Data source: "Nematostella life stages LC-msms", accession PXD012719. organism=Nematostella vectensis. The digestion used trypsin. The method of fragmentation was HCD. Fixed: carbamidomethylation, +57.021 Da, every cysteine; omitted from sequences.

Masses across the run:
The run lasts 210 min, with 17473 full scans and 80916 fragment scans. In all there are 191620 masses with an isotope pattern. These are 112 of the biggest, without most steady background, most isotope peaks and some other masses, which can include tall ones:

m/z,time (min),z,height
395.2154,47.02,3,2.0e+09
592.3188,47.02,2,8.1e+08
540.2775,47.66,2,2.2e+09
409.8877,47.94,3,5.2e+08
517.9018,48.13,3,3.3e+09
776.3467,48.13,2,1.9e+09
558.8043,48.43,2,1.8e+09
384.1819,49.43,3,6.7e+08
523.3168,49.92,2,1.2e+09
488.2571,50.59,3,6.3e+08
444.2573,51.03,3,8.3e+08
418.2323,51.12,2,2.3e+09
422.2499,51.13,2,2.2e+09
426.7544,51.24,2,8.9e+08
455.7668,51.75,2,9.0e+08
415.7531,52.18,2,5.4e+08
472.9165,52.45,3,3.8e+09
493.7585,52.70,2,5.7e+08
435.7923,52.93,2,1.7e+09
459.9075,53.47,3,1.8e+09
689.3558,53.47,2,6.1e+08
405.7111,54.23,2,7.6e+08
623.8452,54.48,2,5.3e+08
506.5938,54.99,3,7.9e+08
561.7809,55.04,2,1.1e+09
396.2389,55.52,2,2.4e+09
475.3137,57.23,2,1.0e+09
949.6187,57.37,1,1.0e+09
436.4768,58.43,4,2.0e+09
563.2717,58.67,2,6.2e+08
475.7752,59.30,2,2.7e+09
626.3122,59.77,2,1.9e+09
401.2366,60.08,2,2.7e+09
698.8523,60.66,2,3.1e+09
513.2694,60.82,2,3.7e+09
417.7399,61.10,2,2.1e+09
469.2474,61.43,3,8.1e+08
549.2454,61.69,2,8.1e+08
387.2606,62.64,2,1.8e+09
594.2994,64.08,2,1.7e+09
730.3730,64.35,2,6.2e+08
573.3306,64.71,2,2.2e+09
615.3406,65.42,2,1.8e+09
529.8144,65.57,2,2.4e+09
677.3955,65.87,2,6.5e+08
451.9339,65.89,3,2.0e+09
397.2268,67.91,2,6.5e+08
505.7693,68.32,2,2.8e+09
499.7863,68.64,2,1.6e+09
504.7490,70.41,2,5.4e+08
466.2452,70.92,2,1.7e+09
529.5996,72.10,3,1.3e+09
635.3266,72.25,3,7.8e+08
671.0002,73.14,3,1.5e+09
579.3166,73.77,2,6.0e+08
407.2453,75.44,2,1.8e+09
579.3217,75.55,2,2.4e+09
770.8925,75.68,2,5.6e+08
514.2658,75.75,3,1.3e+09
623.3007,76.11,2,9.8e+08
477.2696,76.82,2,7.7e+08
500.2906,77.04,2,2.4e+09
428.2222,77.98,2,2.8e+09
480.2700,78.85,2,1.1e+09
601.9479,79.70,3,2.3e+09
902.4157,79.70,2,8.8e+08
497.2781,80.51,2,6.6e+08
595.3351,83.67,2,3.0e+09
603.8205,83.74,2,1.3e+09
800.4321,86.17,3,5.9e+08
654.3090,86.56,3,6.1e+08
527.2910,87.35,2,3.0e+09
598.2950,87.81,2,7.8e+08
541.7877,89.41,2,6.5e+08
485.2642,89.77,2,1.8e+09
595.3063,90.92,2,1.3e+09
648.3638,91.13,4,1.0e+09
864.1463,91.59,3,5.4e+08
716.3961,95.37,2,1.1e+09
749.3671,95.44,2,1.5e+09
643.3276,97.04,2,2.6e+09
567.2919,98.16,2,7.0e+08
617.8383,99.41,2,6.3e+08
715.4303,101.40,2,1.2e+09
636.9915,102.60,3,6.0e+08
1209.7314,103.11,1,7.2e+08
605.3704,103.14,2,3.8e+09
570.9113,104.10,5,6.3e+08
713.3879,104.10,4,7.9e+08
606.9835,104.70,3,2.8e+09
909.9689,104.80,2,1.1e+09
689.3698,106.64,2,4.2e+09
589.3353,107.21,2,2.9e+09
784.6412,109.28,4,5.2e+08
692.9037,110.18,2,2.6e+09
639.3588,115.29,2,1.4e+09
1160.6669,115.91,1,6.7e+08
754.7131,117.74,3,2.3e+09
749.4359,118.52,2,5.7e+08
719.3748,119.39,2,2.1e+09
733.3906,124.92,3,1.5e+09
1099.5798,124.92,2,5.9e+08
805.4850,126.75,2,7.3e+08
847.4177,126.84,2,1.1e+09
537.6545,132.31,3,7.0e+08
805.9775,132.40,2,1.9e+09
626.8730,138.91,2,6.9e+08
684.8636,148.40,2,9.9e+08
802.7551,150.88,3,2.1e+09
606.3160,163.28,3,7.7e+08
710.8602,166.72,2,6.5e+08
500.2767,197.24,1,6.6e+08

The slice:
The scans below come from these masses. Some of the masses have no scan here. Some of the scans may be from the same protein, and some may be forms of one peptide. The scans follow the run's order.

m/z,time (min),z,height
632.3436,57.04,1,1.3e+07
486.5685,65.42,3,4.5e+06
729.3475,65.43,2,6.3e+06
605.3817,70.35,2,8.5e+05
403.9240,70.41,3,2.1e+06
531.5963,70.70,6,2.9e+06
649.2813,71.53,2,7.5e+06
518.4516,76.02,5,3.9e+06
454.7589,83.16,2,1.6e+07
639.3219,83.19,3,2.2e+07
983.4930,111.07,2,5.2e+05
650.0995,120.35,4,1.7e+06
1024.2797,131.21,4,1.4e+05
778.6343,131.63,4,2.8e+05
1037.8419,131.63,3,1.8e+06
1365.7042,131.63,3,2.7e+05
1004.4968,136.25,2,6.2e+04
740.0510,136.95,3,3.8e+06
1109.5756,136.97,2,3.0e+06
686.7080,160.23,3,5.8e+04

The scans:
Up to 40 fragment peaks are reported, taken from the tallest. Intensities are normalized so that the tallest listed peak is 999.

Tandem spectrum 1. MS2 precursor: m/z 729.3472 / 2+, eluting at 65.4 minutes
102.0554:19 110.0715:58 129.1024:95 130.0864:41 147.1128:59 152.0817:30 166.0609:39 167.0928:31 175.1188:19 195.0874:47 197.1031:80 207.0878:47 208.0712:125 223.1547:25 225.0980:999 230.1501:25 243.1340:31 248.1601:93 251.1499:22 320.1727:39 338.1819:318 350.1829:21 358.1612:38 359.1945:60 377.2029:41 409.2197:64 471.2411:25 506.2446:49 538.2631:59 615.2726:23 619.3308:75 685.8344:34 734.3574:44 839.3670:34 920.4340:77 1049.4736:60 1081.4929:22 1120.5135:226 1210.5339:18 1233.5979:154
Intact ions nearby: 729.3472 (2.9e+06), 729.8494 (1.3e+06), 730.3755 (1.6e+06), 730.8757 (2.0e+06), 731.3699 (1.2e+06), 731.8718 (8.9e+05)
Fragment matches: 147.1128 y1; 248.1601 y2; 377.2029 y3; 506.2446 y4; 619.3308 y5; 734.3574 y6; 920.4340 y7; 1049.4736 y8; 1120.5135 y9; 1233.5979 y10; 685.8344 y11++; 225.0980 b2; 338.1819 b3; 409.2197 b4; 538.2631 b5; 839.3670 b7; 1081.4929 b9; 1210.5339 b10; 129.1024 y1-H2O; 130.0864 y1-NH3; 230.1501 y2-H2O; 359.1945 y3-H2O; 207.0878 b2-H2O; 320.1727 b3-H2O; 197.1031 a2; 223.1547 int. HI-CO; 243.1340 int. LE; 251.1499 int. HI; 358.1612 int. DLE; 102.0554 Imm-E; 110.0715 Imm-H
Hits:
1. SHIAEWDLEETK, near certain, 99%

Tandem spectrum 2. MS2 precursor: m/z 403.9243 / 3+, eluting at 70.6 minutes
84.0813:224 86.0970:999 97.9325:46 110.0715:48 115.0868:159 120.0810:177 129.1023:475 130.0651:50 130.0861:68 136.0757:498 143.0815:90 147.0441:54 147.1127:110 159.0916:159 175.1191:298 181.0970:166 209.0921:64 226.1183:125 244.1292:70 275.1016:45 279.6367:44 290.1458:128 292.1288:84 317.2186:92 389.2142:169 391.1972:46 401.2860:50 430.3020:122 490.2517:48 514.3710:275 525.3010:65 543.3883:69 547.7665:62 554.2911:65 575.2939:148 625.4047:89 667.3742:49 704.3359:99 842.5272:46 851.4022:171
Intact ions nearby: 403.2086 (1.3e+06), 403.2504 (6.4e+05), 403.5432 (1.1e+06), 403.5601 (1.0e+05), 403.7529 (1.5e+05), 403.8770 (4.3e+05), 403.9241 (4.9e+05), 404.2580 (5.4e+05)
Fragment matches: 147.1127 y1; 317.2186 y3; 430.3020 y4; 543.3883 y5; 842.5272 y8; 143.0815 b2; 554.2911 b6; 667.3742 b7; 129.1023 y1-H2O; 130.0861 y1-NH3; 115.0868 a2; 525.3010 int. PKDAI; 84.0813 Imm-K-NH3; 86.0970 Imm-L/I
Hits:
1. AAPKDAIILGLK, near certain, 99%
Probably mixed in: LDKFEWVDR (3+), giving 175.1191 y1; 290.1458 y2; 389.2142 y3; 575.2939 y4; 704.3359 y5; 851.4022 y6

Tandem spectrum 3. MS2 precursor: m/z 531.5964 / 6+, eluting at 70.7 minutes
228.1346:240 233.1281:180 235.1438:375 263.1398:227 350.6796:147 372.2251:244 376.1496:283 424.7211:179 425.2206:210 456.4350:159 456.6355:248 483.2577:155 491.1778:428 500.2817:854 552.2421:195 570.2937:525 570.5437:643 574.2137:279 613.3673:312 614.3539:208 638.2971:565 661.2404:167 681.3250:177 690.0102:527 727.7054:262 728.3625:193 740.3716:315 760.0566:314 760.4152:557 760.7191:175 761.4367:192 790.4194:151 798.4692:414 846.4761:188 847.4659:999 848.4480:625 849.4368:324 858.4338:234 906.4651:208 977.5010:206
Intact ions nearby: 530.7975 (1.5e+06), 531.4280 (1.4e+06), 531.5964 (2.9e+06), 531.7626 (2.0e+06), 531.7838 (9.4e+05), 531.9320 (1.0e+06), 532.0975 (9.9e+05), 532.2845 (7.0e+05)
Fragment matches: 372.2251 y4; 500.2817 y5; 906.4651 y8; 977.5010 y9; 740.3716 y13++; 858.4338 y15++; 690.0102 y18+++; 727.7054 y19+++; 760.0566 y20+++; 228.1346 b2; 483.2577 y5-NH3; 849.4368 y15-H2O++; 376.1496 int. PYD; 491.1778 int. PYDD
Hits:
1. NLPYDDTSPISQHHVFFAHAYKDQPGAK picked at isotope +1, very likely, 90%

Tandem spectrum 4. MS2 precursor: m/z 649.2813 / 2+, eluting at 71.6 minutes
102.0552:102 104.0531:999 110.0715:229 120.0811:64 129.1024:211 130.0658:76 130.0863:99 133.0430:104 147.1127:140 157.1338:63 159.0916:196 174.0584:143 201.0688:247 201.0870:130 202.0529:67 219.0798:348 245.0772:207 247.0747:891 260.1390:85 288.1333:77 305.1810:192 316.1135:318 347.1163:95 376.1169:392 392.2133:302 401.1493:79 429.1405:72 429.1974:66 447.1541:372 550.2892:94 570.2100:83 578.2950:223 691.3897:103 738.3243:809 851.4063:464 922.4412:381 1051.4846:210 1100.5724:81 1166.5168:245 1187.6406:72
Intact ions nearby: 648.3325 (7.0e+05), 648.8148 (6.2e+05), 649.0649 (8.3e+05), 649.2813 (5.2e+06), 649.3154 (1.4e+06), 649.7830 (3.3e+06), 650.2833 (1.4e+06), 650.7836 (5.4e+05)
Fragment matches: 147.1127 y1; 305.1810 y3; 392.2133 y4; 578.2950 y5; 738.3243 y6; 851.4063 y7; 922.4412 y8; 1051.4846 y9; 1166.5168 y10; 247.0747 b2; 376.1169 b3; 447.1541 b4; 129.1024 y1-H2O; 130.0863 y1-NH3; 429.1405 b4-H2O; 219.0798 a2; 201.0870 int. EA; 245.0772 int. DE; 316.1135 int. DEA; 347.1163 int. CW; 429.1974 int. DEAI; 102.0552 Imm-E; 104.0531 Imm-M; 133.0430 Imm-C(cam); 159.0916 Imm-W
Hits:
1. MDEAICWSSAK, near certain, 99%

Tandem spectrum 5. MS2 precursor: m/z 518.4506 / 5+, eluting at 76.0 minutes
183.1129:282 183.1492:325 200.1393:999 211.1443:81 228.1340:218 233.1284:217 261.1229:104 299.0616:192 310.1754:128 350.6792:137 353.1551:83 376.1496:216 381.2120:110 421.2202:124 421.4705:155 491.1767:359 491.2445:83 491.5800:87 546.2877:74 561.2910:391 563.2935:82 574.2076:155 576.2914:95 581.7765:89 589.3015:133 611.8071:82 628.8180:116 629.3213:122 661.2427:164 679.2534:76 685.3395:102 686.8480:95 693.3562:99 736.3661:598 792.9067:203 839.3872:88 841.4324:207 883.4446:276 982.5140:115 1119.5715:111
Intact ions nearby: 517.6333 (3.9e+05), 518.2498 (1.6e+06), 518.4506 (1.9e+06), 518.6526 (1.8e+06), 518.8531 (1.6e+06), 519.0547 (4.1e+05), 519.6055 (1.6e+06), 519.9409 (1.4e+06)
Fragment matches: 310.1754 y2; 381.2120 y3; 883.4446 y7; 982.5140 y8; 1119.5715 y9; 628.8180 y10++; 491.2445 y12+++; 792.9067 y13++; 841.4324 y14++; 561.2910 y14+++; 228.1340 b2; 200.1393 a2; 183.1492 int. LP-CO; 211.1443 int. LP; 233.1284 int. PY-CO; 261.1229 int. PY; 353.1551 int. SQH; 376.1496 int. PYD; 491.1767 int. PYDD; 563.2935 int. PISQH; 679.2534 int. PYDDTS; 491.5800 y12+++ iso1; 629.3213 y10++ iso1
Hits:
1. NLPYDDTSPISQHHVFFAHAYK picked at isotope +1, likely, 70%
2. N[Deamidated]LPYDDTSPISQHHVFFAHAYK, long shot, 30%

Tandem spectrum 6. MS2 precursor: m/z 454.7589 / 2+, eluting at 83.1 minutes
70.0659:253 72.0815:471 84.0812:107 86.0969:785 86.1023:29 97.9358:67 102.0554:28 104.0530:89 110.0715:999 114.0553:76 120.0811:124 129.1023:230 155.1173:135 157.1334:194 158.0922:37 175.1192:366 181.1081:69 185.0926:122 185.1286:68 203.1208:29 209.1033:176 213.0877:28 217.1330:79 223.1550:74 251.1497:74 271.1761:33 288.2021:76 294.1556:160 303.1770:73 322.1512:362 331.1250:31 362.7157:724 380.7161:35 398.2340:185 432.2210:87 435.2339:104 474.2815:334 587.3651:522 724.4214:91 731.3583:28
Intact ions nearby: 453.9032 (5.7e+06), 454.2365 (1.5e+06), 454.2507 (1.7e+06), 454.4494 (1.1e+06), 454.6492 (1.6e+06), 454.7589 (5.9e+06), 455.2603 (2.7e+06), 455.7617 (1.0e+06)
Fragment matches: 175.1192 y1; 288.2021 y2; 474.2815 y3; 587.3651 y4; 724.4214 y5; 362.7157 y5++; 398.2340 y6++; 114.0553 b1; 185.0926 b2; 322.1512 b3; 435.2339 b4; 158.0922 y1-NH3; 271.1761 y2-NH3; 294.1556 a3; 181.1081 int. AH-CO; 209.1033 int. AH; 223.1550 int. HL-CO; 251.1497 int. HL; 86.0969 Imm-L/I; 110.0715 Imm-H
Hits:
1. [Acetyl]-AAHLWLR, near certain, 99%

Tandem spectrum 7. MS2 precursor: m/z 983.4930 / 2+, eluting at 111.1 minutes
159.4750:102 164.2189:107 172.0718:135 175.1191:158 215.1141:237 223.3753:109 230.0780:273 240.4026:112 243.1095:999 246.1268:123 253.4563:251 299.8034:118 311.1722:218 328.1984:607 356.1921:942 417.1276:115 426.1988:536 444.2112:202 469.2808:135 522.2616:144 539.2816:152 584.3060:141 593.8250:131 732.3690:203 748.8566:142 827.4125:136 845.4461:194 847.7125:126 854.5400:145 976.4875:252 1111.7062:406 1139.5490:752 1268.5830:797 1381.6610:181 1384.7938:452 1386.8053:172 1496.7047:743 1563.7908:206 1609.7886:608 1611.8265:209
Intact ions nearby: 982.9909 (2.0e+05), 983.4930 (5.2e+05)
Fragment matches: 175.1191 y1; 732.3690 y6; 845.4461 y7; 976.4875 y8; 1139.5490 y9; 1268.5830 y10; 1381.6610 y11; 1496.7047 y12; 748.8566 y12++; 1609.7886 y13; 172.0718 b3; 243.1095 b4; 356.1921 b5; 469.2808 b6; 584.3060 b7; 215.1141 a4; 328.1984 a5; 444.2112 int. EEGK
Hits:
1. GGGAILDIEYMLNEEGKR picked at isotope +1, near certain, 99%

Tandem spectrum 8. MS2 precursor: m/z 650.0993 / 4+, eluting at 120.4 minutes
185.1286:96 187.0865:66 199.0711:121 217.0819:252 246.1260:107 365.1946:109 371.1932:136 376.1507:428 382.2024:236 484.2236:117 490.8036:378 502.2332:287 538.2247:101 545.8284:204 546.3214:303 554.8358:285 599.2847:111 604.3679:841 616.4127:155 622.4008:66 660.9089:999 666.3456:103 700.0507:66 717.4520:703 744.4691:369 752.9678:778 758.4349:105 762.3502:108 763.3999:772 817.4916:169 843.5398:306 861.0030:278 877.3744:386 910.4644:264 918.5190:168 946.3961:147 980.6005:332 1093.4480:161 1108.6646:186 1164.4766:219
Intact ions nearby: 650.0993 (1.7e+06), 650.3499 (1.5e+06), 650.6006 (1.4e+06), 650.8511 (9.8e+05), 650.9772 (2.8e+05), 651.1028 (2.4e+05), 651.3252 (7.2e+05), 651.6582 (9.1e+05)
Fragment matches: 616.4127 y5; 744.4691 y6; 843.5398 y7; 980.6005 y8; 490.8036 y8++; 1108.6646 y9; 554.8358 y9++; 604.3679 y10++; 660.9089 y11++; 717.4520 y12++; 752.9678 y13++; 817.4916 y14++; 861.0030 y15++; 918.5190 y16++; 502.2332 b5; 599.2847 b6; 762.3502 b7; 877.3744 b8; 1093.4480 b10; 1164.4766 b11; 545.8284 y9-H2O++; 546.3214 y9-NH3++; 484.2236 b5-H2O; 946.3961 b9-H2O; 185.1286 int. AL; 199.0711 int. SE-H2O; 217.0819 int. SE; 365.1946 int. VQH; 371.1932 int. PSVS; 376.1507 int. PYD
Hits:
1. MPSVSPYDSEALLVQHVQSLLKR, very likely, 90%
2. PMSVSPYDSEALLVQHVQSLLKR, long shot, 10%

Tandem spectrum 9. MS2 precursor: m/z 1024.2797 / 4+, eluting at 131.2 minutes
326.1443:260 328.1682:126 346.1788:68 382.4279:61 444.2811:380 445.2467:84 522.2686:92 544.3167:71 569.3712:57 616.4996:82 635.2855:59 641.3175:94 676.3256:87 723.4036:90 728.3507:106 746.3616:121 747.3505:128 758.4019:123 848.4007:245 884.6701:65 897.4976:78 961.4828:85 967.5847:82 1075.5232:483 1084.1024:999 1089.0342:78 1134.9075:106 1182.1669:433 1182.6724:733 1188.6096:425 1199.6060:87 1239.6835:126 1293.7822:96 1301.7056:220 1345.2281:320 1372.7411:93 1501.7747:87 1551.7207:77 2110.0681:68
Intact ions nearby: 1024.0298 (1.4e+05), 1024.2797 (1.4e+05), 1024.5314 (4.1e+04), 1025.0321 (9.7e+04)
Fragment matches: 444.2811 y4; 967.5847 y9; 1293.7822 y12; 1084.1024 y20++; 1182.1669 y22++; 1239.6835 y23++; 1345.2281 y25++; 346.1788 b3; 445.2467 b4; 544.3167 b5; 758.4019 b7; 328.1682 b3-H2O; 326.1443 int. NPN; 1182.6724 y22++ iso1
Hits:
1. LTMVVDVSCDIGNPNN[Deamidated]PVPFIENATTPTKPVDVLPLSK picked at isotope +1, likely, 70%
2. LTMVVDVSCDIGNPN[Deamidated]NPVPFIENATTPTKPVDVLPLSK picked at isotope +1, long shot, 15%

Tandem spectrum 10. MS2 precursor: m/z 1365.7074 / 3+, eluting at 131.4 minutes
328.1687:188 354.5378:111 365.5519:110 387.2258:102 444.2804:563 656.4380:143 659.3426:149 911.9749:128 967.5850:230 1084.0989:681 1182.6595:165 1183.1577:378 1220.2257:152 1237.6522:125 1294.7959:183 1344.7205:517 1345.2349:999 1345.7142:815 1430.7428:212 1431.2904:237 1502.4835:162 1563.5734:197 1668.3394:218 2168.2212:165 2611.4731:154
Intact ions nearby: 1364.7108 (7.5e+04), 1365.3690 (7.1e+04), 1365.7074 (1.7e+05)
Fragment matches: 444.2804 y4; 656.4380 y6; 967.5850 y9; 1084.0989 y20++; 1345.2349 y25++; 1430.7428 y27++; 1668.3394 y31++; 659.3426 b6; 328.1687 b3-H2O
Hits:
1. LTMVVDVSCDIGNPN[Deamidated]NPVPFIENATTPTKPVDVLPLSK picked at isotope +2, long shot, 20%
2. LTMVVDVSCDIGN[Deamidated]PNNPVPFIENATTPTKPVDVLPLSK picked at isotope +2, long shot, 20%
3. LTMVVDVSCDIGNPNN[Deamidated]PVPFIENATTPTKPVDVLPLSK picked at isotope +2, long shot, 15%
4. LTMVVDVSCDIGNPNNPVPFIEN[Deamidated]ATTPTKPVDVLPLSK picked at isotope +2, long shot, 5%

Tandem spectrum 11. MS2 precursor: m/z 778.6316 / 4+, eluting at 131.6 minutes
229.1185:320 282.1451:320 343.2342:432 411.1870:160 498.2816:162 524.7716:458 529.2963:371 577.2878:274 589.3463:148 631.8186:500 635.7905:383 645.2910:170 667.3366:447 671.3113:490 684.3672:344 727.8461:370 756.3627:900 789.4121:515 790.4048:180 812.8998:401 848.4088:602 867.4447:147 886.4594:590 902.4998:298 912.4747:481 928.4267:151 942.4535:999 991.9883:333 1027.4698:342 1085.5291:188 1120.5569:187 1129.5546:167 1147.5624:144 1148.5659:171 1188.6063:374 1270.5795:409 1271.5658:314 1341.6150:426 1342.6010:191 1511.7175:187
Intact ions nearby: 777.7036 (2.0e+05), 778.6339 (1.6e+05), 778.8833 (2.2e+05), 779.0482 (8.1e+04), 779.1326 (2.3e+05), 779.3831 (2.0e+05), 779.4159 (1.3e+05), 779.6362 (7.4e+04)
Fragment matches: 867.4447 y7; 1027.4698 y8; 1270.5795 y10; 635.7905 y10++; 1341.6150 y11; 671.3113 y11++; 727.8461 y12++; 1511.7175 y13; 756.3627 y13++; 812.8998 y14++; 942.4535 y17++; 991.9883 y18++; 229.1185 b2; 1129.5546 b11; 282.1451 b3-H2O; 411.1870 b4-H2O; 645.2910 b6-H2O
Hits:
1. EVAEFSPIAGQVGMALGIAGWCHQQLGER, very likely, 90%

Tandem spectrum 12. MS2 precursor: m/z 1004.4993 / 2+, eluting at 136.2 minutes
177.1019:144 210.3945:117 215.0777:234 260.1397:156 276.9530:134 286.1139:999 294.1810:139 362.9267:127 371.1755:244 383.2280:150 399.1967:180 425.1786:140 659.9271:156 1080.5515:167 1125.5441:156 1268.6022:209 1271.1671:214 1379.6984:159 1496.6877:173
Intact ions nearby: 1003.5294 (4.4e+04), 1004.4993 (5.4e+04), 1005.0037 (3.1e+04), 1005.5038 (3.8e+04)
Fragment matches: 1268.6022 y10; 1496.6877 y12; 215.0777 b3; 286.1139 b4; 399.1967 b5
Hits:
1. [Carbamyl]-GGGAILDIEYMLNEEGKR, toss-up, 40%

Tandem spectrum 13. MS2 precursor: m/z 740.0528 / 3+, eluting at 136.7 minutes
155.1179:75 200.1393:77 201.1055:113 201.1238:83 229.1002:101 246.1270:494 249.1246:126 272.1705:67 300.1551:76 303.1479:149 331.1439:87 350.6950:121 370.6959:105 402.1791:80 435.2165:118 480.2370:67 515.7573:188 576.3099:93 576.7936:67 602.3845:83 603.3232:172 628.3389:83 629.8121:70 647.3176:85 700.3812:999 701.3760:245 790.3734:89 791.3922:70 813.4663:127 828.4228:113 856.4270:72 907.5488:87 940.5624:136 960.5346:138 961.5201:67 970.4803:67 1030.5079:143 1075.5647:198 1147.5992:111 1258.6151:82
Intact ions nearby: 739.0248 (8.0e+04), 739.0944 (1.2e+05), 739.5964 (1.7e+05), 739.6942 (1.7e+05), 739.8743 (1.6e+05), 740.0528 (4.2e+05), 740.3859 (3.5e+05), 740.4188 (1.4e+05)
Fragment matches: 272.1705 y2; 603.3232 y5; 700.3812 y6; 350.6950 y6++; 813.4663 y7; 960.5346 y8; 1075.5647 y9; 828.4228 b7; 480.2370 b8++; 1030.5079 b9; 515.7573 b9++; 1258.6151 b11; 629.8121 b11++; 300.1551 int. AID
Hits:
1. CSKPLELMAIDFLPSMLPR, near certain, 99%

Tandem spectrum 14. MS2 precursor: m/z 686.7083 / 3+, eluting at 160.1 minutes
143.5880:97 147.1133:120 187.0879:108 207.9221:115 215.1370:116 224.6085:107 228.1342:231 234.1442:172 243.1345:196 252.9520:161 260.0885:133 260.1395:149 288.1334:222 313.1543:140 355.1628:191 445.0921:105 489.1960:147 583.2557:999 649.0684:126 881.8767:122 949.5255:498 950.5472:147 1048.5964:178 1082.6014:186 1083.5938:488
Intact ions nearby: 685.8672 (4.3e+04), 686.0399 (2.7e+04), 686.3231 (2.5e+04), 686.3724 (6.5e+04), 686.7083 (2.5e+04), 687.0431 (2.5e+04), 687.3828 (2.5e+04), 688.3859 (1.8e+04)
Fragment matches: 147.1133 y1; 234.1442 y2; 949.5255 y8; 1048.5964 y9; 243.1345 b2; 215.1370 a2
Hits:
1. EILNYDIFVNDIFLLSK picked at isotope +2, very likely, 90%

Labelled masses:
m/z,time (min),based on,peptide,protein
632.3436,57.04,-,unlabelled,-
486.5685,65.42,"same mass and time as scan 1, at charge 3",SHIAEWDLEETK,"Saccharopine dehydrogenase [NAD(+), L-lysine-forming] (A7S2W5)"
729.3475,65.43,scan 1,SHIAEWDLEETK,"Saccharopine dehydrogenase [NAD(+), L-lysine-forming] (A7S2W5)"
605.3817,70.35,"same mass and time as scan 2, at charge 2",AAPKDAIILGLK,"Saccharopine dehydrogenase [NAD(+), L-lysine-forming] (A7S2W5)"
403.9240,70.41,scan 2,AAPKDAIILGLK,"Saccharopine dehydrogenase [NAD(+), L-lysine-forming] (A7S2W5)"
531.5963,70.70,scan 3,NLPYDDTSPISQHHVFFAHAYKDQPGAK picked at isotope +1,"Saccharopine dehydrogenase [NAD(+), L-lysine-forming] (A7S2W5)"
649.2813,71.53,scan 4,MDEAICWSSAK,"Saccharopine dehydrogenase [NAD(+), L-lysine-forming] (A7S2W5)"
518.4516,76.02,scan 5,NLPYDDTSPISQHHVFFAHAYK picked at isotope +1 (uncertain),"Saccharopine dehydrogenase [NAD(+), L-lysine-forming] (A7S2W5)"
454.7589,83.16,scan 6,[Acetyl]-AAHLWLR,"Saccharopine dehydrogenase [NAD(+), L-lysine-forming] (A7S2W5)"
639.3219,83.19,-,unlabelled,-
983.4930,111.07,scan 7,GGGAILDIEYMLNEEGKR picked at isotope +1,"Saccharopine dehydrogenase [NAD(+), L-lysine-forming] (A7S2W5)"
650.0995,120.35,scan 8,MPSVSPYDSEALLVQHVQSLLKR,"Saccharopine dehydrogenase [NAD(+), L-lysine-forming] (A7S2W5)"
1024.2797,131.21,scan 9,LTMVVDVSCDIGNPNN[Deamidated]PVPFIENATTPTKPVDVLPLSK picked at isotope +1 (uncertain),"Saccharopine dehydrogenase [NAD(+), L-lysine-forming] (A7S2W5)"
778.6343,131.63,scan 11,EVAEFSPIAGQVGMALGIAGWCHQQLGER,"Saccharopine dehydrogenase [NAD(+), L-lysine-forming] (A7S2W5)"
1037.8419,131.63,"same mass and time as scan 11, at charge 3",EVAEFSPIAGQVGMALGIAGWCHQQLGER,"Saccharopine dehydrogenase [NAD(+), L-lysine-forming] (A7S2W5)"
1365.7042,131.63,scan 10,LTMVVDVSCDIGNPN[Deamidated]NPVPFIENATTPTKPVDVLPLSK picked at isotope +2 (only a guess),"Saccharopine dehydrogenase [NAD(+), L-lysine-forming] (A7S2W5), if the peptide is right"
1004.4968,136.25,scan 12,[Carbamyl]-GGGAILDIEYMLNEEGKR (only a guess),"Saccharopine dehydrogenase [NAD(+), L-lysine-forming] (A7S2W5), if the peptide is right"
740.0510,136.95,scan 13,CSKPLELMAIDFLPSMLPR,"Saccharopine dehydrogenase [NAD(+), L-lysine-forming] (A7S2W5)"
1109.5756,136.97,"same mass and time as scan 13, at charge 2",CSKPLELMAIDFLPSMLPR,"Saccharopine dehydrogenase [NAD(+), L-lysine-forming] (A7S2W5)"
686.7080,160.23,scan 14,EILNYDIFVNDIFLLSK picked at isotope +2,"Saccharopine dehydrogenase [NAD(+), L-lysine-forming] (A7S2W5)"

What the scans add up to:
- Scans 1, 2, 3, 4, 5, 6, 7, 8, 9, 11, 13 and 14: 12 peptides of Saccharopine dehydrogenase [NAD(+), L-lysine-forming] (NEMVEDRAFT_v1g165768, A7S2W5). These scans cover residues 2-8, 68-107, 116-185, 224-235, 242-258, 275-331 and 351-361 of its 374 residues. Scans 10 and 12 may belong here too.